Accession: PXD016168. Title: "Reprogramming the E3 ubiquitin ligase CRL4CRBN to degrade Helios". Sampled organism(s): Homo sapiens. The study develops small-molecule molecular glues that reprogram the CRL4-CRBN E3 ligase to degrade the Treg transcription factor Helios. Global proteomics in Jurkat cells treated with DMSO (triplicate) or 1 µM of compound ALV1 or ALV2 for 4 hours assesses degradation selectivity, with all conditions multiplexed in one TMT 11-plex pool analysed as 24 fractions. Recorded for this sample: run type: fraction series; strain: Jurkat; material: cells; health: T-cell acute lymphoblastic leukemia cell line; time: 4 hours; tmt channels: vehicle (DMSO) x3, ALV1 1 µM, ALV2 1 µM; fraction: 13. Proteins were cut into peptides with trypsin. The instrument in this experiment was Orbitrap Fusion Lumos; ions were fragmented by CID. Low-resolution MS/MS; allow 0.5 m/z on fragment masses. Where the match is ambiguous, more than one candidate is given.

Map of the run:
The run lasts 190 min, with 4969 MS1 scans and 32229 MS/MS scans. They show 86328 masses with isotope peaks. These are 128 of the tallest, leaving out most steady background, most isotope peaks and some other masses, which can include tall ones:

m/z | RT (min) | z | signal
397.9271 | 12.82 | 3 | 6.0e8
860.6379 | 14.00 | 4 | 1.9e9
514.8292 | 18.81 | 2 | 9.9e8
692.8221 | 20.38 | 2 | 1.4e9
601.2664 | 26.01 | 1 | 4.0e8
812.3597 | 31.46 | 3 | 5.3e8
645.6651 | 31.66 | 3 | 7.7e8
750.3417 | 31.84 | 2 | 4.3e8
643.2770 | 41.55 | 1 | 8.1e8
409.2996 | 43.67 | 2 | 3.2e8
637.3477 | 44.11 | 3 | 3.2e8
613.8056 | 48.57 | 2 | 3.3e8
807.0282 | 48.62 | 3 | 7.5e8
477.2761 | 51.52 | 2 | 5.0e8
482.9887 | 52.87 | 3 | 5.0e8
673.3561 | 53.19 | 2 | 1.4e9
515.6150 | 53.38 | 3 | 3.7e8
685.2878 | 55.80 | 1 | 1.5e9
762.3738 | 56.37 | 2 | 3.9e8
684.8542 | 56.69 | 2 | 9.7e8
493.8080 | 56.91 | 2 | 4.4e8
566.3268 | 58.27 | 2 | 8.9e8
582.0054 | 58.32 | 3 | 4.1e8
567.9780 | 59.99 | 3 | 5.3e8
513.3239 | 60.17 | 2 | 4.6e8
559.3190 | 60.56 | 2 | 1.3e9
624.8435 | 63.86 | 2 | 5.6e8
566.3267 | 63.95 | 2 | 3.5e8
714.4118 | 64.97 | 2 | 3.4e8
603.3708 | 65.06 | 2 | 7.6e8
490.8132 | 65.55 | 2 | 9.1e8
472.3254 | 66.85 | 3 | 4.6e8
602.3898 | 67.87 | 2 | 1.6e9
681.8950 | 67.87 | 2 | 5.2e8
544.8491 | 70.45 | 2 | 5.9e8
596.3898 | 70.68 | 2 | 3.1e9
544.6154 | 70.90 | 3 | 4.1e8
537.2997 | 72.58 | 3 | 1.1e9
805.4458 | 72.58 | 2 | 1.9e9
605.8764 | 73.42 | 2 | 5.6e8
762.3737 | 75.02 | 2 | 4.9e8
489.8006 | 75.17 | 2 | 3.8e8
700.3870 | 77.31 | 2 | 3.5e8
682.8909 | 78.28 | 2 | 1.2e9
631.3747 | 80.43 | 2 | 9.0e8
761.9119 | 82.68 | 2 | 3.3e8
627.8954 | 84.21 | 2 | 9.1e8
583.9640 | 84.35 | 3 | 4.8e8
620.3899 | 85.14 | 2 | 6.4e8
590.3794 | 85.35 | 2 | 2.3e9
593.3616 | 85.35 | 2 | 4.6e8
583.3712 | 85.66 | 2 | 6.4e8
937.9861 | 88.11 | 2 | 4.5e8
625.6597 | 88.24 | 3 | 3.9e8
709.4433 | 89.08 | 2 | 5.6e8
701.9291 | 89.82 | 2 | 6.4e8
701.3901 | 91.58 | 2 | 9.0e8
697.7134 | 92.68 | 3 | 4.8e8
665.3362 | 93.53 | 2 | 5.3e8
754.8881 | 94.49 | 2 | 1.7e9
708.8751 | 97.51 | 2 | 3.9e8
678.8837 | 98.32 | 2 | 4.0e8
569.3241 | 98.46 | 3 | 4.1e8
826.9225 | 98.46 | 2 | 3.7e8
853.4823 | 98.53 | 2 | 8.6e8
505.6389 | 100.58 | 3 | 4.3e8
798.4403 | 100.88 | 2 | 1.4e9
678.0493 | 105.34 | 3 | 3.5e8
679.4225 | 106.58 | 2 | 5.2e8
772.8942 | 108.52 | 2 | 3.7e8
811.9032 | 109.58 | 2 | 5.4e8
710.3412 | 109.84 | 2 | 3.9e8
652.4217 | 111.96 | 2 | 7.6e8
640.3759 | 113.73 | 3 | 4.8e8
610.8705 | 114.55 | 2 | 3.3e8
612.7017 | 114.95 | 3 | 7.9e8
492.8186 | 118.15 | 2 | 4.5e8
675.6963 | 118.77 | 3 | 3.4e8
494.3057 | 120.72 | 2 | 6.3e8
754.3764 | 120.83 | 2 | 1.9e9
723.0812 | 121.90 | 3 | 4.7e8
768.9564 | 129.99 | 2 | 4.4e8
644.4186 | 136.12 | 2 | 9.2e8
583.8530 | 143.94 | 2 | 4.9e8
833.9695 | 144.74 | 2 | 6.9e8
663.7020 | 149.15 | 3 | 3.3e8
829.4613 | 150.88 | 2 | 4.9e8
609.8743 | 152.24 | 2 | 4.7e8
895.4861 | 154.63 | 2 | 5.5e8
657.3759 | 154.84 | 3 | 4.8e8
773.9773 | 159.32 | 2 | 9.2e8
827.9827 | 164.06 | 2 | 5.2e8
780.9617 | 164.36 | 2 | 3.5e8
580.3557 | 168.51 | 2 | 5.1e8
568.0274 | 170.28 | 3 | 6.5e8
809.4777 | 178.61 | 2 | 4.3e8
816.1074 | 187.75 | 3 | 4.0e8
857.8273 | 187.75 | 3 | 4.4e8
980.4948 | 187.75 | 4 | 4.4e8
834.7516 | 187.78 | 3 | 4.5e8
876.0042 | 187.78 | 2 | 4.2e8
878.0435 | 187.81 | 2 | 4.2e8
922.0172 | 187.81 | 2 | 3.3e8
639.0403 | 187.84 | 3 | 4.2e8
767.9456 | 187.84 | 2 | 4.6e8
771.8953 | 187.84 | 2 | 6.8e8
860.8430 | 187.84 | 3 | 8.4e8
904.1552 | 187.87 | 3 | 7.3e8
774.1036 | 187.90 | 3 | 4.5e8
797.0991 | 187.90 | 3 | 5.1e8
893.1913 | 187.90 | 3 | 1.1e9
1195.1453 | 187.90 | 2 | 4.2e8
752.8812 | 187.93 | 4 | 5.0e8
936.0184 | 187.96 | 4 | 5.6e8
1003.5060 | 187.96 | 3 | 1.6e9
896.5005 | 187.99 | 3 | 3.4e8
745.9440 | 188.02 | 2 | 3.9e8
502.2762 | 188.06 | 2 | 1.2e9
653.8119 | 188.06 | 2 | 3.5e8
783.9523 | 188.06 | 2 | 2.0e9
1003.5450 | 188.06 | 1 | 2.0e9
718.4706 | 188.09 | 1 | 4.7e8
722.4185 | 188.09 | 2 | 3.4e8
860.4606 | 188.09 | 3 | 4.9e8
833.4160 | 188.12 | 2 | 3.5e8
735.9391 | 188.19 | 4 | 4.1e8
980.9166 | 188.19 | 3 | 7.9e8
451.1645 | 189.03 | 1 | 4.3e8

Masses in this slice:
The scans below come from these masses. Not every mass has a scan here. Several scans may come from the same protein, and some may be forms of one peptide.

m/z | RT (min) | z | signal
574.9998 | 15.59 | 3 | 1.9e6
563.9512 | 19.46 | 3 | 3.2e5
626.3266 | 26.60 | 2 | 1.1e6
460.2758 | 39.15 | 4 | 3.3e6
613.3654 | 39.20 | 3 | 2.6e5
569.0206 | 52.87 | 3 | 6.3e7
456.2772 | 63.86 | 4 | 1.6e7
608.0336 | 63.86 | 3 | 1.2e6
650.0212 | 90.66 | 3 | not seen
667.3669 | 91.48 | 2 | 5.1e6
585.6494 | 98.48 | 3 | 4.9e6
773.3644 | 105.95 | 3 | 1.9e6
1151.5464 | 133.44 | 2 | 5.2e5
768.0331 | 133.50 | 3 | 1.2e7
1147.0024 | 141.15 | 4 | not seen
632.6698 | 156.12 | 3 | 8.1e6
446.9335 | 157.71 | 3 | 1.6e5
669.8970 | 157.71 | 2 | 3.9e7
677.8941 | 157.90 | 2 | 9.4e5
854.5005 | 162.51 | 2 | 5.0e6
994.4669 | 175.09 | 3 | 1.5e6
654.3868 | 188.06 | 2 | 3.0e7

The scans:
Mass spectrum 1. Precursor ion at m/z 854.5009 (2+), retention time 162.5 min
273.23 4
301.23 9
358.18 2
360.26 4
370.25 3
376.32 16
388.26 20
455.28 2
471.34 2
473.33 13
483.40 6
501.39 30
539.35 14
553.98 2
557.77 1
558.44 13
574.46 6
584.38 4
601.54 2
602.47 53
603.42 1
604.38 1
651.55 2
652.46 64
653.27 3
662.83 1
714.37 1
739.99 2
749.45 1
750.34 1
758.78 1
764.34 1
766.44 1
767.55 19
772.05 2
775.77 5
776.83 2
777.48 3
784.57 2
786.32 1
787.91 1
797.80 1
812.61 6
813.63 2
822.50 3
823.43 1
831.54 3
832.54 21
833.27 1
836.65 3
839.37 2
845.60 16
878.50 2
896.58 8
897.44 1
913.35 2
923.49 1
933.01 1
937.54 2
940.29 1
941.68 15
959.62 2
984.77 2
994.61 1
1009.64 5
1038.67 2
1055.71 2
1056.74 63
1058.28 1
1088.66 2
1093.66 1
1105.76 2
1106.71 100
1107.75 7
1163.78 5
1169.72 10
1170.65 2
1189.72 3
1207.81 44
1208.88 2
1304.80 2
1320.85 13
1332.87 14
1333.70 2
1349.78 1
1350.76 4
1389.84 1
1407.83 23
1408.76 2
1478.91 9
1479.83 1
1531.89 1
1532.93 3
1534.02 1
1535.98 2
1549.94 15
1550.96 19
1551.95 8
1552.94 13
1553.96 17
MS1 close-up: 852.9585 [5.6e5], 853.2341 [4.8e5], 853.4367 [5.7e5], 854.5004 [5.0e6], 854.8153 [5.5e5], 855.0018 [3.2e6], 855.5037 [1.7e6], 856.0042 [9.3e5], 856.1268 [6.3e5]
Proposed peptide: (+229.16)-ASITPLEDLYK(+229.16) [near certain]
Protein: Rab GDP dissociation inhibitor beta (GDI2, P50395)
Peak annotations:
y7 1106.71
y3 652.46
b8 1056.74
b4 602.47
y8 1207.81
b3 501.39
y10 1407.83
b2 388.26
y4 767.55
y1 376.32
p-H2O²⁺ 845.60
b7 941.68
b10 1332.87
y2 539.35
a3 473.33
y9 1320.85
b9 1169.72
b1 301.23
y5 896.58
y7+i 1107.75
b6 812.61
a4 574.46
b3-H2O 483.40
y6 1009.64
b4-H2O 584.38
a2 360.26
a1 273.23
y3+i 653.27
b2-H2O 370.25
y8-H2O 1189.72
a10 1304.80
b8-H2O 1038.67
a6 784.57
y8+i 1208.88
b6+i 813.63
y10+i 1408.76
b9+i 1170.65
b10+i 1333.70
b4+i 603.42
y5+i 897.44

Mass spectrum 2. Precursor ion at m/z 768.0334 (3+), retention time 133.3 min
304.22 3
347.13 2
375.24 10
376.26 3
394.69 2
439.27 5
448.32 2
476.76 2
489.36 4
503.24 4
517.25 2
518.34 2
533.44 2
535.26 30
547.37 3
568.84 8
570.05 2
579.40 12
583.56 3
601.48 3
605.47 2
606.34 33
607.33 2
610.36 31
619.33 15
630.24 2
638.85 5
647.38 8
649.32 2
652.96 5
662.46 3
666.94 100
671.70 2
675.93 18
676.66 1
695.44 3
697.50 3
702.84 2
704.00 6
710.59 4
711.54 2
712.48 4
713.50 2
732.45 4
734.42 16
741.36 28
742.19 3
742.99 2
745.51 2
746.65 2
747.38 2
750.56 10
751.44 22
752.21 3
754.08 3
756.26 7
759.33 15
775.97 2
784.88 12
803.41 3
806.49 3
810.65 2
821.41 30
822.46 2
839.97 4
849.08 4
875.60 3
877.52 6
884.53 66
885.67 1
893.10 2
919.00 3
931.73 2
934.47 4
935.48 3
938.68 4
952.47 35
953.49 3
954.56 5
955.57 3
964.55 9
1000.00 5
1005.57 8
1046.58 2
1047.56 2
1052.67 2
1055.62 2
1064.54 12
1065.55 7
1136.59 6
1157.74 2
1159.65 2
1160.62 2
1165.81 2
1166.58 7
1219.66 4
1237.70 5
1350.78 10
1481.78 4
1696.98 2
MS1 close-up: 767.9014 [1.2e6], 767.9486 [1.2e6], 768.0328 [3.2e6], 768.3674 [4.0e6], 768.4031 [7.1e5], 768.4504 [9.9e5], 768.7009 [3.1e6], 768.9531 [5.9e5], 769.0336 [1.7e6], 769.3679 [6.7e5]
Proposed peptide: (+229.16)-AFVDSGAQMTIMSQAC(+57.02)AER [near certain]
Protein: Protein DDI1 homolog 2 (DDI2, Q5TDH0) (or a close relative)
Peak annotations:
b11-H2O²⁺ 666.94
b15²⁺ 884.53
y8 952.47
y5 606.34
b10-H2O²⁺ 610.36
y7 821.41
y4 535.26
b12²⁺ 741.36
b11²⁺ 675.93
y6 734.42
b10²⁺ 619.33
b18²⁺ 1064.54
b13²⁺ 784.88
y3 375.24
b11 1350.78
b16²⁺ 964.55
b8 1005.57
b9²⁺ 568.84
y10 1166.58
b9 1136.59
b7 877.52
b10 1237.70
b17²⁺ 1000.00
b10-H2O 1219.66
b14²⁺ 849.08
y8-H2O 934.47
b12 1481.78
b14-H2O²⁺ 839.97
b15-H2O²⁺ 875.60
y3+i 376.26
y7-H2O 803.41
b4 662.46
b6 806.49
y17-H2O²⁺ 919.00
y2 304.22
y8+i 953.49
b3 547.37
y7+i 822.46
b2 448.32
y5+i 607.33

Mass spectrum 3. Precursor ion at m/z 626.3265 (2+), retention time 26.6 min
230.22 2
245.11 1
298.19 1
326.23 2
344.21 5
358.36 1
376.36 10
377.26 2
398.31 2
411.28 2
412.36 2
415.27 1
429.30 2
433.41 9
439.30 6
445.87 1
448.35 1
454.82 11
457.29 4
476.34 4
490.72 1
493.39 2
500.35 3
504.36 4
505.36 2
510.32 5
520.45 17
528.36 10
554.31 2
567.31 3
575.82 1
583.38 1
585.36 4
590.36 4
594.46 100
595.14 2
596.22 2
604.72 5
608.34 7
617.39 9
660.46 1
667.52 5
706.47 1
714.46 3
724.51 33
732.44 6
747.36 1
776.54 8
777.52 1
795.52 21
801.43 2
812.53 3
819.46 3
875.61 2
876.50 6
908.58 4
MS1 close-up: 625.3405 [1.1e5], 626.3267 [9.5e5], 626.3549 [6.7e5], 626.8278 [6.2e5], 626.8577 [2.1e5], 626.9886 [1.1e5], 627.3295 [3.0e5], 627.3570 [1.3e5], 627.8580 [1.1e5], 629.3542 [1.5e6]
Proposed peptide: EDVLAGM(+15.99)SGK(+229.16) [near certain]
Protein: DNA topoisomerase 2-beta (TOP2B, Q02880)
Peak annotations:
y5 724.51
y6 795.52
y3 520.45
y7²⁺ 454.82
b5 528.36
y1 376.36
y2 433.41
p-H2O²⁺ 617.39
b7 732.44
b4-H2O 439.30
b9 876.50
y4 667.52
b3 344.21
b5-H2O 510.32
b6 585.36
y7 908.58
y8²⁺ 504.36
b4 457.29
b7-H2O 714.46
a5 500.35
b8 819.46
b6-H2O 567.31
y1+i 377.26
y6²⁺ 398.31

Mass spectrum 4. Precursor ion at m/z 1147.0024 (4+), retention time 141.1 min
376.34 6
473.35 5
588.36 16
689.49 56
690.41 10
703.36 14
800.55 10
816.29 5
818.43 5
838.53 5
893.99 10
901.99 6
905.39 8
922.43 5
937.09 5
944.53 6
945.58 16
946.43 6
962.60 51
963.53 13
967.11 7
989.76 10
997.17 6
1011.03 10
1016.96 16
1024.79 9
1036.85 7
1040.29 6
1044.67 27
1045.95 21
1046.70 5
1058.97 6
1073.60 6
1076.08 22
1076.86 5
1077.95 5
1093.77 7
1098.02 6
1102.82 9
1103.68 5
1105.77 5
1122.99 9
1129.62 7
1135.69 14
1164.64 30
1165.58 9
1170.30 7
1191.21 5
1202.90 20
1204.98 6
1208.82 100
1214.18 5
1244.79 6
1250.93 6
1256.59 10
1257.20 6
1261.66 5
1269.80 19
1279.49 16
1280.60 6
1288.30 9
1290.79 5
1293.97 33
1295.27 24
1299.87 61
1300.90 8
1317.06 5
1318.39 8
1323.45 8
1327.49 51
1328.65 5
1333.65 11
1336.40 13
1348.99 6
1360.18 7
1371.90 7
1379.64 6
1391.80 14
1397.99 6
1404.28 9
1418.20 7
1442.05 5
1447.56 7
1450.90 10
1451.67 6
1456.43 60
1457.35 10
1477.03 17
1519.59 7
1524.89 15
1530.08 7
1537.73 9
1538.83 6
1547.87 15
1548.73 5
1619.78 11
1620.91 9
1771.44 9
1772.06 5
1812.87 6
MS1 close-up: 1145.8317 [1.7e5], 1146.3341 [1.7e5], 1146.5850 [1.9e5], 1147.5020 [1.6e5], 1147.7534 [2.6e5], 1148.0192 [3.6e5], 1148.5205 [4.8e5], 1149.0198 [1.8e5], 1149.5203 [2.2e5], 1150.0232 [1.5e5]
Proposed peptide: (+229.16)-QDDDLEVPAYEDIFRDEEEDEEHSGNDSDGSEPSEK(+229.16) [near certain]
Protein: Cell division control protein 45 homolog (CDC45, O75419)
Peak annotations:
b29³⁺ 1208.82
b32³⁺ 1299.87
b22²⁺ 1456.43
y4 689.49
y7 962.60
b20²⁺ 1327.49
y9 1164.64
b7 1044.67
y32³⁺ 1295.27
b16²⁺ 1076.08
b24³⁺ 1045.95
b19²⁺ 1269.80
b3 588.36
b23³⁺ 1016.96
b6 or y7-NH3 945.58
b23²⁺ 1524.89
b21²⁺ 1391.80
b4 703.36
y7+i 963.53
y33³⁺ 1333.65
b12 1619.78
y4+i 690.41
y24³⁺ 989.76
y5-H2O 800.55
y12 1450.90
y29²⁺ 1771.44
y17²⁺ 1024.79
b12+i 1620.91
y13 1537.73
y9+i 1165.58
y23-H2O²⁺ 1418.20
y16²⁺ 967.11
y7-H2O 944.53
y1 376.34
y13+i 1538.83
b2 473.35
y5 818.43
y10-H2O 1261.66

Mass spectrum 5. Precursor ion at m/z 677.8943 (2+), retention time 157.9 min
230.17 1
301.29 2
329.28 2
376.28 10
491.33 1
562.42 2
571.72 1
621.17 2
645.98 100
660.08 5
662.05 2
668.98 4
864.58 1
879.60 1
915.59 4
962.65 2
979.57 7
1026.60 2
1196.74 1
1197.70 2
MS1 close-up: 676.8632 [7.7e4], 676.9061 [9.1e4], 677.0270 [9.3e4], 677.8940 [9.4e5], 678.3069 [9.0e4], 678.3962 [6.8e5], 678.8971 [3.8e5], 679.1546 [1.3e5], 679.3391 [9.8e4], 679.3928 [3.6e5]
Proposed peptide: (+229.16)-VM(+15.99)GFLADK(+229.16) [near certain]
Protein: Cleavage and polyadenylation specificity factor subunit 3 (CPSF3, Q9UKF6)
Peak annotations:
y1 376.28
b7 979.57
p-H2O²⁺ 668.98
b7-NH3 962.65
b1 329.28
y3 562.42
a1 301.29
y2 491.33
b6 864.58

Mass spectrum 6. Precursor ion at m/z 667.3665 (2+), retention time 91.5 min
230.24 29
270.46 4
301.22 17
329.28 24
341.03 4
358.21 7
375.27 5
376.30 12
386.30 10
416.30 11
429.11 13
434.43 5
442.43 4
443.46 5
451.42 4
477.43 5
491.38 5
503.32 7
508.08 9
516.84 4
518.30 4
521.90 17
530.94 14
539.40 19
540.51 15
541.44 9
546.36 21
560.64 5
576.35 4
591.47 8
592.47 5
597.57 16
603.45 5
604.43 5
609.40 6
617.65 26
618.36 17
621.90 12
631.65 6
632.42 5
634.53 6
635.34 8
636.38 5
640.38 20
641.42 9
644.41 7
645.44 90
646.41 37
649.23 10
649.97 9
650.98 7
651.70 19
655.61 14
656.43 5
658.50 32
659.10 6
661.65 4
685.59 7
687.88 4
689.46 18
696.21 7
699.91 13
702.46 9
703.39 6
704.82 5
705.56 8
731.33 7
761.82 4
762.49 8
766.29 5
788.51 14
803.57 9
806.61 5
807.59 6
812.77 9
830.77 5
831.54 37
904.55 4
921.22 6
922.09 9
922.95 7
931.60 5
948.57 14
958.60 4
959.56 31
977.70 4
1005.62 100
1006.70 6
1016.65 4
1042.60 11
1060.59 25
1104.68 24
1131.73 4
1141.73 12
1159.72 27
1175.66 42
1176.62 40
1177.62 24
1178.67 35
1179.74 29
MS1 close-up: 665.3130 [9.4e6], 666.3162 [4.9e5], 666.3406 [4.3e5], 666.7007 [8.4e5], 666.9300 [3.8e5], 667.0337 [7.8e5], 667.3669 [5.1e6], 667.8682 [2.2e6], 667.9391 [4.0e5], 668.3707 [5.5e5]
Proposed peptide: (+229.16)-VGC(+57.02)VWQTVR [near certain]
Protein: Golgi-specific brefeldin A-resistance guanine nucleotide exchange factor 1 (GBF1, Q92538)
Peak annotations:
y8 1005.62
b4 645.44
b5 831.54
b4+i 646.41
p-H2O²⁺ 658.50
b6 959.56
b8 1159.72
b7 1060.59
b1 329.28
b3 546.36
y5 689.46
a1 301.22
y6 788.51
y7 948.57
b8-H2O 1141.73
b7-H2O 1042.60
b2 386.30
y8+i 1006.70
y3 375.27
a8 1131.73
a3 518.30

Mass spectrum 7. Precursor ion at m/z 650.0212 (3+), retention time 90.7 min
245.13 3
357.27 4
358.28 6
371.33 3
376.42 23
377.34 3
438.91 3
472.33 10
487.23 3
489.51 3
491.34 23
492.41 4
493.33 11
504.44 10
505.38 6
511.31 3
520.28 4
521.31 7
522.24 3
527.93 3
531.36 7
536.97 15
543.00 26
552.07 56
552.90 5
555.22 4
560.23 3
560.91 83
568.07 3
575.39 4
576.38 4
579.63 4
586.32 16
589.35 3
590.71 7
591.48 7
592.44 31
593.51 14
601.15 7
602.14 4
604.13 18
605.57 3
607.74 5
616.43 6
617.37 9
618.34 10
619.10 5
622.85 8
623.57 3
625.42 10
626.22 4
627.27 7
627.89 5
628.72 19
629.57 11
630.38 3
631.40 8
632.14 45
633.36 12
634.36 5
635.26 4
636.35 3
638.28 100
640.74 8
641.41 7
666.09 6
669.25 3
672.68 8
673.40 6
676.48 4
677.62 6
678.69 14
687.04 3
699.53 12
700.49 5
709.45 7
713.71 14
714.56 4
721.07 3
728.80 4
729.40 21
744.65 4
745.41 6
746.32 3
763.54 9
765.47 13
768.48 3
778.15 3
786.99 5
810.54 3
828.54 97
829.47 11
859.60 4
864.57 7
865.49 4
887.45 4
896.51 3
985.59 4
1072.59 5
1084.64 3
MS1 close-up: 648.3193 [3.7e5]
Proposed peptide: (+229.16)-EQVLEPM(+15.99)LNGTDK(+229.16) [near certain]
Protein: DNA topoisomerase 2-beta (TOP2B, Q02880)
Peak annotations:
b5 828.54
y8²⁺ 560.91
y8-H2O²⁺ 552.07
y3 592.44
y1 376.42
y2 491.34
b11²⁺ 729.40
b3 586.32
b7²⁺ 536.97
b4 699.53
b5+i 829.47
y9²⁺ 625.42
y5 763.54
y4-H2O 631.40
b7 1072.59
b4+i 700.49
y2+i 492.41
b5-H2O 810.54
y1+i 377.34

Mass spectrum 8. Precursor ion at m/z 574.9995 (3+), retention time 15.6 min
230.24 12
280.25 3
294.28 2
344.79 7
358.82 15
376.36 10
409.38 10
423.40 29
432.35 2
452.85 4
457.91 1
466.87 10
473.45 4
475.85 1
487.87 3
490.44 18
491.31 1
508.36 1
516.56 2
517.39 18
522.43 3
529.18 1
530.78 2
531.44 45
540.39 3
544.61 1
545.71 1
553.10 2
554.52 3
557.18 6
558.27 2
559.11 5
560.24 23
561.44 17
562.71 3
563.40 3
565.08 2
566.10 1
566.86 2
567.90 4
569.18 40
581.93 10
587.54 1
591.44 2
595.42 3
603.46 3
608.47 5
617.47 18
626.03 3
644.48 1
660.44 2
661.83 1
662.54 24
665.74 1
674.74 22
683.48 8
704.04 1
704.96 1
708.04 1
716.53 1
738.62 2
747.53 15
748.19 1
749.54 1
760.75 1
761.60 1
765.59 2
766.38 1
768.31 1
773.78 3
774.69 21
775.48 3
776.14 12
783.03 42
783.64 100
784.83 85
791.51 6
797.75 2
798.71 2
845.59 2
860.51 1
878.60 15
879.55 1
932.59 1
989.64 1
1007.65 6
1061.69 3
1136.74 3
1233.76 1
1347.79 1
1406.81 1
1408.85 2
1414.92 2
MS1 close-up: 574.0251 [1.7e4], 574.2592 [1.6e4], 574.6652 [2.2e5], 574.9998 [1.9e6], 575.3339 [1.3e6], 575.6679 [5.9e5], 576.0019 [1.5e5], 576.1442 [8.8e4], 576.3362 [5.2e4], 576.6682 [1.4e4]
Proposed peptide: (+229.16)-K(+229.16)EESETANK(+229.16) [near certain]
Protein: DNA topoisomerase 2-beta (TOP2B, Q02880)
Peak annotations:
b5²⁺ 531.44
b3²⁺ 423.40
y4 662.54
b8²⁺ 674.74
y2 490.44
b7²⁺ 617.47
y3 561.44
b2²⁺ 358.82
y6 878.60
b6²⁺ 581.93
b4²⁺ 466.87
y1 376.36
y5 791.51
y7 1007.65
b7-H2O²⁺ 608.47
y2-NH3 473.45
b5-H2O²⁺ 522.43
b5 1061.69
y8 1136.74
b1²⁺ 294.28
b3 845.59
y6+i 879.55
b7 1233.76
b8 1347.79
y2+i 491.31

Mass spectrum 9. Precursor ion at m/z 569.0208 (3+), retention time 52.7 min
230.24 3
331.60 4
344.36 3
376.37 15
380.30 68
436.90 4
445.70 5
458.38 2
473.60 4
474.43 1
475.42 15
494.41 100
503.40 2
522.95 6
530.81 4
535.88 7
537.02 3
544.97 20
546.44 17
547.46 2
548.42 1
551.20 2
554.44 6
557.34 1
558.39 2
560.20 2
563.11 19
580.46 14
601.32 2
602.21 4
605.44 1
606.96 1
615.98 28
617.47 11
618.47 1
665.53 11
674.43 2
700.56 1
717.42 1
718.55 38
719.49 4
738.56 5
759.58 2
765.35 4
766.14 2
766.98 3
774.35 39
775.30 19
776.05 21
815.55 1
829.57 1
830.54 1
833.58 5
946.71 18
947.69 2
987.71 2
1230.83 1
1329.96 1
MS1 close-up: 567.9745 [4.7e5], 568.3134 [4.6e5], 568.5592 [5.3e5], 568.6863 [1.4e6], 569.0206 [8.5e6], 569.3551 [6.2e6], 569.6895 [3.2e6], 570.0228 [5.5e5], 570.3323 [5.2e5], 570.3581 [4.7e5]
Proposed peptide: (+229.16)-K(+229.16)GDLDTAAVK(+229.16) [near certain]
Protein: DNA topoisomerase 2-beta (TOP2B, Q02880)
Peak annotations:
b5²⁺ 494.41
b3²⁺ 380.30
y5 718.55
b8²⁺ 615.98
b6²⁺ 544.97
p-H2O³⁺ 563.11
y7 946.71
y3 546.44
y2 475.42
y1 376.37
b7²⁺ 580.46
y4 617.47
b9²⁺ 665.53
b6-H2O²⁺ 535.88
y6 833.58
b4²⁺ 436.90
y5+i 719.49
b5 987.71
y7+i 947.69
y3+i 547.46
b3 759.58
b8 1230.83
y4+i 618.47

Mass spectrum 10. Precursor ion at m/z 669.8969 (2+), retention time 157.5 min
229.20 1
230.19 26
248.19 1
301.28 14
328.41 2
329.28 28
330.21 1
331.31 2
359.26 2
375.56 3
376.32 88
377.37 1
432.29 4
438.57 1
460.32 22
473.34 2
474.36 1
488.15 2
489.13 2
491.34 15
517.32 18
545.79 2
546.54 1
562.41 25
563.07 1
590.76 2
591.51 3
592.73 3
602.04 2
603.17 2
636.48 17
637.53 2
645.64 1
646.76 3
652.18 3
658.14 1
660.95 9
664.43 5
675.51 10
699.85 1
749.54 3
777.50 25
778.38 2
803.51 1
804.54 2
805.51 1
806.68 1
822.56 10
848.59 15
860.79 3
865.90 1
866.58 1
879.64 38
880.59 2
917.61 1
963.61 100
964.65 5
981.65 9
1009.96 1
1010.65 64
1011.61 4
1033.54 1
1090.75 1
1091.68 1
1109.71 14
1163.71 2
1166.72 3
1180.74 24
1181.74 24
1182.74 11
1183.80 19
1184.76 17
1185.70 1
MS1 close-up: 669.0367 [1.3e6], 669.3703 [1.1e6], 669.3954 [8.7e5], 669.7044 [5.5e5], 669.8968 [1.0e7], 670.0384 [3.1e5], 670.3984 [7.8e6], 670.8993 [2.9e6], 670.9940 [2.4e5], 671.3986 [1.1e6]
Against scan 5, the neutral mass is about 15.99 Da lighter. Recurring here: that scan's b1, y1, y2 and y3. Moved by the same mass: scan 5's b6 to 848.59, b7 to 963.61.
Proposed peptide: (+229.16)-VMGFLADK(+229.16) [near certain]
Protein: Cleavage and polyadenylation specificity factor subunit 3 (CPSF3, Q9UKF6)
Peak annotations:
b7 963.61
y1 376.32
y7 1010.65
y6 879.64
b1 329.28
y3 562.41
b5 777.50
b2 460.32
b3 517.32
a4 636.48
b6 848.59
y2 491.34
a1 301.28
y5 822.56
y4 675.51
p-H2O²⁺ 660.95
b4 664.43
b7+i 964.65
a2 432.29
y7+i 1011.61
a5 749.54
y5-H2O 804.54
y1-NH3 359.26
y6+i 880.59
b5+i 778.38
y1+i 377.37

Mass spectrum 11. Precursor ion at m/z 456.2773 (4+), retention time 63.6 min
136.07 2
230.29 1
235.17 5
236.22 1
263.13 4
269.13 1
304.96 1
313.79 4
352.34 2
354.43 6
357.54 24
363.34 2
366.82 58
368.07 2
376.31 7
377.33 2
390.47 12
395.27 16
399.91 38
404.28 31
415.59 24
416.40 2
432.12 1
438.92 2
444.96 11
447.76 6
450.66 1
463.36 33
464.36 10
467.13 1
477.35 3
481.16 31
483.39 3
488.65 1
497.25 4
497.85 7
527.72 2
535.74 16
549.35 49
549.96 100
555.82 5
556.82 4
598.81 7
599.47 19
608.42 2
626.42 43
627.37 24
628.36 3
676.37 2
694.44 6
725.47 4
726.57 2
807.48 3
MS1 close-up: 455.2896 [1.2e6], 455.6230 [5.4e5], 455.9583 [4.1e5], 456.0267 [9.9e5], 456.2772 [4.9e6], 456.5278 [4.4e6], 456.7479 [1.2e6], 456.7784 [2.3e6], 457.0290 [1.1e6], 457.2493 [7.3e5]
Proposed peptide: (+229.16)-K(+229.16)LEMHVYSK(+229.16) [near certain]
Protein: Cleavage and polyadenylation specificity factor subunit 3 (CPSF3, Q9UKF6)
Peak annotations:
b5³⁺ 366.82
b5²⁺ 549.35
y3 626.42
b6³⁺ 399.91
y2 463.36
b4²⁺ 481.16
b3²⁺ 415.59
y2+i 464.36
y1 376.31
b6²⁺ 598.81
y6²⁺ 497.25
y3²⁺ 313.79
y4 725.47
Y immonium 136.07
y4+i 726.57
y1+i 377.33
y3-H2O 608.42
y4²⁺ 363.34

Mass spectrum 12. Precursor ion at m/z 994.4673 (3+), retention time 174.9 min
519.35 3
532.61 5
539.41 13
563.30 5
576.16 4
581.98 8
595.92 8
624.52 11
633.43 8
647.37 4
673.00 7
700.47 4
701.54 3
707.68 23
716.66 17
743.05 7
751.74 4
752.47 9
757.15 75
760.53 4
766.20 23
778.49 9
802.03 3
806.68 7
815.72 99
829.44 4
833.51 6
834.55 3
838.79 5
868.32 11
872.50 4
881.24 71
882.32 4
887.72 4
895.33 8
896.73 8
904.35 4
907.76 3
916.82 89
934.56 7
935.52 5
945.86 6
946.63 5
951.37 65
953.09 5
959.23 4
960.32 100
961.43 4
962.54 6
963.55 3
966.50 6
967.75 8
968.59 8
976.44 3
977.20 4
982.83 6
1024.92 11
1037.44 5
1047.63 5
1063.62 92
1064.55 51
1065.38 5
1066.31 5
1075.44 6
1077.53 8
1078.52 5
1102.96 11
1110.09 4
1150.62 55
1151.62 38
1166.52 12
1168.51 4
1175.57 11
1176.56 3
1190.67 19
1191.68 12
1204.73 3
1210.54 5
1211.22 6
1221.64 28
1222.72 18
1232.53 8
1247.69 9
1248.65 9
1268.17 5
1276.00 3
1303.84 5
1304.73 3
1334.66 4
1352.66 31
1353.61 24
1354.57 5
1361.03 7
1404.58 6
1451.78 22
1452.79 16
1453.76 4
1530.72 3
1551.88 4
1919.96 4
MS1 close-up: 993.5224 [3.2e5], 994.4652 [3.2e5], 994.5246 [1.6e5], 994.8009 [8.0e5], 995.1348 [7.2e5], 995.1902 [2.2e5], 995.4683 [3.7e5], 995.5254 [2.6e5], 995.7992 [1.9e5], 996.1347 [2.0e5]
Proposed peptide: (+229.16)-SMDHFDDIGPSVVMASPGMMQSGLSR [near certain]
Protein: Cleavage and polyadenylation specificity factor subunit 3 (CPSF3, Q9UKF6)
Peak annotations:
b16²⁺ 960.32
b13²⁺ 815.72
y10 1063.62
b15²⁺ 916.82
b14²⁺ 881.24
y11 1150.62
y10+i 1064.55
y11+i 1151.62
y13 1352.66
y12 1221.64
y13+i 1353.61
b12²⁺ 766.20
y14 1451.78
b8 1190.67
y12+i 1222.72
b11²⁺ 716.66
y14+i 1452.79
b7²⁺ 539.41
b8+i 1191.68
b19²⁺ 1102.96
b9²⁺ 624.52
y17²⁺ 868.32
b9 1247.69
b9+i 1248.65
y7 778.49
y18²⁺ 896.73
b7 1077.53
b8²⁺ 595.92
y9 966.50
b6 962.54
b3 563.30
y19²⁺ 953.09
b7+i 1078.52
y7-H2O 760.53
y13-H2O 1334.66
y6 647.37
b4 700.47
b5-H2O 829.44
y5 519.35
b12 1530.72
b6+i 963.55

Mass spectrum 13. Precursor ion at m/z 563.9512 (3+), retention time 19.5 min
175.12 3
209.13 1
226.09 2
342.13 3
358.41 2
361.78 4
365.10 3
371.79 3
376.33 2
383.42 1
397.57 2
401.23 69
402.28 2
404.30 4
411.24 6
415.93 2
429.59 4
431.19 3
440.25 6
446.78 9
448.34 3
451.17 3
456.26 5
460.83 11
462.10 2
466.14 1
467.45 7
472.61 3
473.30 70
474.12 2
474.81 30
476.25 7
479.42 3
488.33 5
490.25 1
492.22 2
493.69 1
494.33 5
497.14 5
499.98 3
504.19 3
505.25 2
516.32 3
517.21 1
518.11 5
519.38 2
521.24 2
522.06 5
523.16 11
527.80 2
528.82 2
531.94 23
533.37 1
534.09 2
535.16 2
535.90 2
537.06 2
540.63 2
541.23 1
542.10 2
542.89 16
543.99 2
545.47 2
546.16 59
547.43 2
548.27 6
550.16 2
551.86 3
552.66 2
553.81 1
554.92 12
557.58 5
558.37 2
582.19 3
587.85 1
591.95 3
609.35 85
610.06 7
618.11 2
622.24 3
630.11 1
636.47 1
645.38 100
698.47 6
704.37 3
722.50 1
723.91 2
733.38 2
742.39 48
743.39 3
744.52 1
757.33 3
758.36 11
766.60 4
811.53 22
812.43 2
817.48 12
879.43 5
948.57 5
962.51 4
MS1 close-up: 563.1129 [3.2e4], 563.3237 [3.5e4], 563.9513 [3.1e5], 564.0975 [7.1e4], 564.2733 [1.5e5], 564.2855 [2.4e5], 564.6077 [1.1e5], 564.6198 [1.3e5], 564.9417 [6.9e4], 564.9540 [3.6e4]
Proposed peptide: (+229.16)-QDPQLHPEDPER [near certain]
Protein: Large ribosomal subunit protein bL28m (MRPL28, Q13084)
Peak annotations:
y5 645.38
y10²⁺ 609.35
b2 473.30
y3 401.23
y6 742.39
b6²⁺ 474.81
b5 811.53
b11²⁺ 758.36
b7²⁺ 523.16
b4 698.47
y7²⁺ 440.25
b2-NH3 456.26
b6 948.57
y7 879.43
y4 516.32
y6²⁺ 371.79
y6+i 743.39
y1 175.12
y3+i 402.28
b2+i 474.12
b5+i 812.43
y4+i 517.21

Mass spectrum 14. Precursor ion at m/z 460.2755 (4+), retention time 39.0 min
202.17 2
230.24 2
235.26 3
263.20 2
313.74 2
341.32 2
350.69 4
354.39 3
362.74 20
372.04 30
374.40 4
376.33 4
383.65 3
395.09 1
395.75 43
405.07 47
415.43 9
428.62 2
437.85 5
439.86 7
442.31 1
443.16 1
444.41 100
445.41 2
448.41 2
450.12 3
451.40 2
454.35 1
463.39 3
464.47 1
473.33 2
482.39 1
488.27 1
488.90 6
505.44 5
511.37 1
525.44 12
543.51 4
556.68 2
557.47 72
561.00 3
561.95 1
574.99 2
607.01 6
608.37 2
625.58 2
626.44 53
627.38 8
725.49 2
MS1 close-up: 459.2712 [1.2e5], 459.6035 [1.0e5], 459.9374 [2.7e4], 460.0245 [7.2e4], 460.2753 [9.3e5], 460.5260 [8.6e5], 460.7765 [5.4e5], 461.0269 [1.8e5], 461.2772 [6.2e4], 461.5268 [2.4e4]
Against scan 11, the neutral mass is about 15.99 Da heavier. The peaks in common include that scan's b3²⁺, y1, y2, y3 and y4. Shifted by that mass, divided by the ion's charge: that scan's b4²⁺ to 488.90, b5²⁺ to 557.47, b5³⁺ to 372.04, b6²⁺ to 607.01, b6³⁺ to 405.07.
Proposed peptide: (+229.16)-K(+229.16)LEM(+15.99)HVYSK(+229.16) [near certain]
Protein: Cleavage and polyadenylation specificity factor subunit 3 (CPSF3, Q9UKF6)
Peak annotations:
b5²⁺ 557.47
y3 626.44
b6³⁺ 405.07
b5³⁺ 372.04
y4²⁺ 362.74
b3²⁺ 415.43
y3+i 627.38
b6²⁺ 607.01
b4²⁺ 488.90
y6²⁺ 505.44
y1 376.33
y2 463.39
y4 725.49
y2+i 464.47

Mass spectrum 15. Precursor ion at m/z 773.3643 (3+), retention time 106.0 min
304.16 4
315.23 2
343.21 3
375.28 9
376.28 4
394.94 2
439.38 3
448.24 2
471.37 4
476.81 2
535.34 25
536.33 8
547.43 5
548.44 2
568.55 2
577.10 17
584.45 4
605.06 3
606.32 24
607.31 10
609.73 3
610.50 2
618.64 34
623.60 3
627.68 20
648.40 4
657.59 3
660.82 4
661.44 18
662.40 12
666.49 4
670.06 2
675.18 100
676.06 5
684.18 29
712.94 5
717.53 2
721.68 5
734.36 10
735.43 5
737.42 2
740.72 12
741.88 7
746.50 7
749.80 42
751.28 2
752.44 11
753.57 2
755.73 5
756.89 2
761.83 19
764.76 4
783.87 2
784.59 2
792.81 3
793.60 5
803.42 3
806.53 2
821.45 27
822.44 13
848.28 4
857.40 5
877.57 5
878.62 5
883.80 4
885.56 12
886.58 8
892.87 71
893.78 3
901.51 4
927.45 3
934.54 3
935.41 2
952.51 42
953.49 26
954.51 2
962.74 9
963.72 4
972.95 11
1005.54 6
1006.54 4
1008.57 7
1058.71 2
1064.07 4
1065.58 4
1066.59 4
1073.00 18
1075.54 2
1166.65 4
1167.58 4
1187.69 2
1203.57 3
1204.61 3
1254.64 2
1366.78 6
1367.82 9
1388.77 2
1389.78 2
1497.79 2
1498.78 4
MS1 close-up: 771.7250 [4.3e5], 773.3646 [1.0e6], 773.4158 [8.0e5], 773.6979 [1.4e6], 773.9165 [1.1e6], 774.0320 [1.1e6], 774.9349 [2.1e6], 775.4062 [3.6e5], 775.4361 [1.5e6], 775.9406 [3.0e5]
Compared with scan 2, this peptide measures about 15.99 Da heavier. Recurring here: scan 2's b8, y3, y4, y5, y6, y7, y8 and y10. Shifted by that mass, divided by the ion's charge: that scan's b9²⁺ to 577.10, b10²⁺ to 627.68, b11 to 1366.78, b11²⁺ to 684.18, b12 to 1497.79.
Proposed peptide: (+229.16)-AFVDSGAQM(+15.99)TIMSQAC(+57.02)AER [near certain]
Protein: Protein DDI1 homolog 2 (DDI2, Q5TDH0) (or a close relative)
Peak annotations:
b11-H2O²⁺ 675.18
b15²⁺ 892.87
b12²⁺ 749.80
y8 952.51
b10-H2O²⁺ 618.64
b11²⁺ 684.18
y7 821.45
y8+i 953.49
y4 535.34
y5 606.32
b10²⁺ 627.68
b9²⁺ 577.10
y7+i 822.44
b12-H2O²⁺ 740.72
y5+i 607.31
y6 734.36
y3 375.28
y4+i 536.33
b11 1366.78
b8 1005.54
b7 877.57
b3 547.43
y6+i 735.43
b8+i 1006.54
y9 1065.58
y10 1166.65
y9+i 1066.59
y7-H2O 803.42
b6 806.53
b12 1497.79

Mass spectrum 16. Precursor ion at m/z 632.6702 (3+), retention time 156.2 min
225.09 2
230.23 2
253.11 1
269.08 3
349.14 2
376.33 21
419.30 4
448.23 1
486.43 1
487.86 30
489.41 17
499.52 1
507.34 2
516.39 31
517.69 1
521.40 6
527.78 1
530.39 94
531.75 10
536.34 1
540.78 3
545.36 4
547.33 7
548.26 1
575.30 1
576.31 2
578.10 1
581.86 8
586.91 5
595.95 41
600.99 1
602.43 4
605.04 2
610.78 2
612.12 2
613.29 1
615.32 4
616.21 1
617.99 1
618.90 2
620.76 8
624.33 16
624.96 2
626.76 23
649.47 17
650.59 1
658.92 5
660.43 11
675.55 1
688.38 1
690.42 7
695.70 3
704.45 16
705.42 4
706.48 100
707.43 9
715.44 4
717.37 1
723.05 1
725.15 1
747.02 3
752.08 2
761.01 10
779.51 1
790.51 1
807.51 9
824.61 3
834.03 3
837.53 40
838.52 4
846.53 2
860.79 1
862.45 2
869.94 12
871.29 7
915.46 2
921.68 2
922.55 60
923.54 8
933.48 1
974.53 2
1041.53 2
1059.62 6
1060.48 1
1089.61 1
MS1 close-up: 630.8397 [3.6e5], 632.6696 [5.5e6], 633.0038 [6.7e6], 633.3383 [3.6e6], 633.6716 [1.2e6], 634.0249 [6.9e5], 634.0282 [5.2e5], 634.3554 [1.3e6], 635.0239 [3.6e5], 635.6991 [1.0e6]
Proposed peptide: (+229.16)-SMVLFDHMGC(+57.02)LK(+229.16) [near certain]
Protein: DNA topoisomerase 2-beta (TOP2B, Q02880)
Peak annotations:
y4 706.48
b7²⁺ 530.39
b6 922.55
b8²⁺ 595.95
y5 837.53
y6²⁺ 487.86
p-H2O³⁺ 626.76
y1 376.33
y2 489.41
y3 649.47
b9²⁺ 624.33
b10²⁺ 704.45
b4 660.43
b11²⁺ 761.01
y4+i 707.43
b5 807.51
b6+i 923.54
b3 547.33
b7 1059.62
b8-H2O²⁺ 586.91
y5+i 838.52
b9-H2O²⁺ 615.32
y7²⁺ 545.36
y5²⁺ 419.30
y8²⁺ 618.90
b3+i 548.26
b7+i 1060.48
y3+i 650.59

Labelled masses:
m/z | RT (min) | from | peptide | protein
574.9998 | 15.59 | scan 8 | (+229.16)-K(+229.16)EESETANK(+229.16) | TOP2B
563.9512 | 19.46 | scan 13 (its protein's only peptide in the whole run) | (+229.16)-QDPQLHPEDPER | MRPL28 (rests on one peptide)
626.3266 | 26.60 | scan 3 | EDVLAGM(+15.99)SGK(+229.16) | TOP2B
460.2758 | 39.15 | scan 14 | (+229.16)-K(+229.16)LEM(+15.99)HVYSK(+229.16) | CPSF3
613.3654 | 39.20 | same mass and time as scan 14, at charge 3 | (+229.16)-K(+229.16)LEM(+15.99)HVYSK(+229.16) | CPSF3
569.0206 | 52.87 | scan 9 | (+229.16)-K(+229.16)GDLDTAAVK(+229.16) | TOP2B
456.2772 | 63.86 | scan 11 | (+229.16)-K(+229.16)LEMHVYSK(+229.16) | CPSF3
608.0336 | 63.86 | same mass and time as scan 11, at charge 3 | (+229.16)-K(+229.16)LEMHVYSK(+229.16) | CPSF3
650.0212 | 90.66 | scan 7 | (+229.16)-EQVLEPM(+15.99)LNGTDK(+229.16) | TOP2B
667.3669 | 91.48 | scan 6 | (+229.16)-VGC(+57.02)VWQTVR | GBF1
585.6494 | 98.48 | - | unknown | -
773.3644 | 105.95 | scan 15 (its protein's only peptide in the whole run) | (+229.16)-AFVDSGAQM(+15.99)TIMSQAC(+57.02)AER | DDI2 (or a close relative) (rests on one peptide)
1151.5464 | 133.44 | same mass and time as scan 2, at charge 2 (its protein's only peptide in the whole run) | (+229.16)-AFVDSGAQMTIMSQAC(+57.02)AER | DDI2 (or a close relative) (rests on one peptide)
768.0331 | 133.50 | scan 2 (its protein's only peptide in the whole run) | (+229.16)-AFVDSGAQMTIMSQAC(+57.02)AER | DDI2 (or a close relative) (rests on one peptide)
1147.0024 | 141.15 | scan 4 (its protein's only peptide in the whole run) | (+229.16)-QDDDLEVPAYEDIFRDEEEDEEHSGNDSDGSEPSEK(+229.16) | CDC45 (rests on one peptide)
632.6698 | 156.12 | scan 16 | (+229.16)-SMVLFDHMGC(+57.02)LK(+229.16) | TOP2B
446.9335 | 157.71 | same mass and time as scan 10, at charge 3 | (+229.16)-VMGFLADK(+229.16) | CPSF3
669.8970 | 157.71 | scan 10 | (+229.16)-VMGFLADK(+229.16) | CPSF3
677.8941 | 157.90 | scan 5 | (+229.16)-VM(+15.99)GFLADK(+229.16) | CPSF3
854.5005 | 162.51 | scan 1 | (+229.16)-ASITPLEDLYK(+229.16) | GDI2
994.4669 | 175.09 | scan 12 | (+229.16)-SMDHFDDIGPSVVMASPGMMQSGLSR | CPSF3
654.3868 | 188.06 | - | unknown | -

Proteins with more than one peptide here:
- Scans 3, 7, 8, 9 and 16: 5 peptides of DNA topoisomerase 2-beta (TOP2B, Q02880). These scans cover residues 34-42, 958-970, 1020-1031, 1205-1214 and 1262-1271 of its 1626 residues.
- Scans 5, 10, 11, 12 and 14: 3 peptides of Cleavage and polyadenylation specificity factor subunit 3 (CPSF3, Q9UKF6). These scans cover residues 313-338, 466-473 and 604-612 of its 684 residues.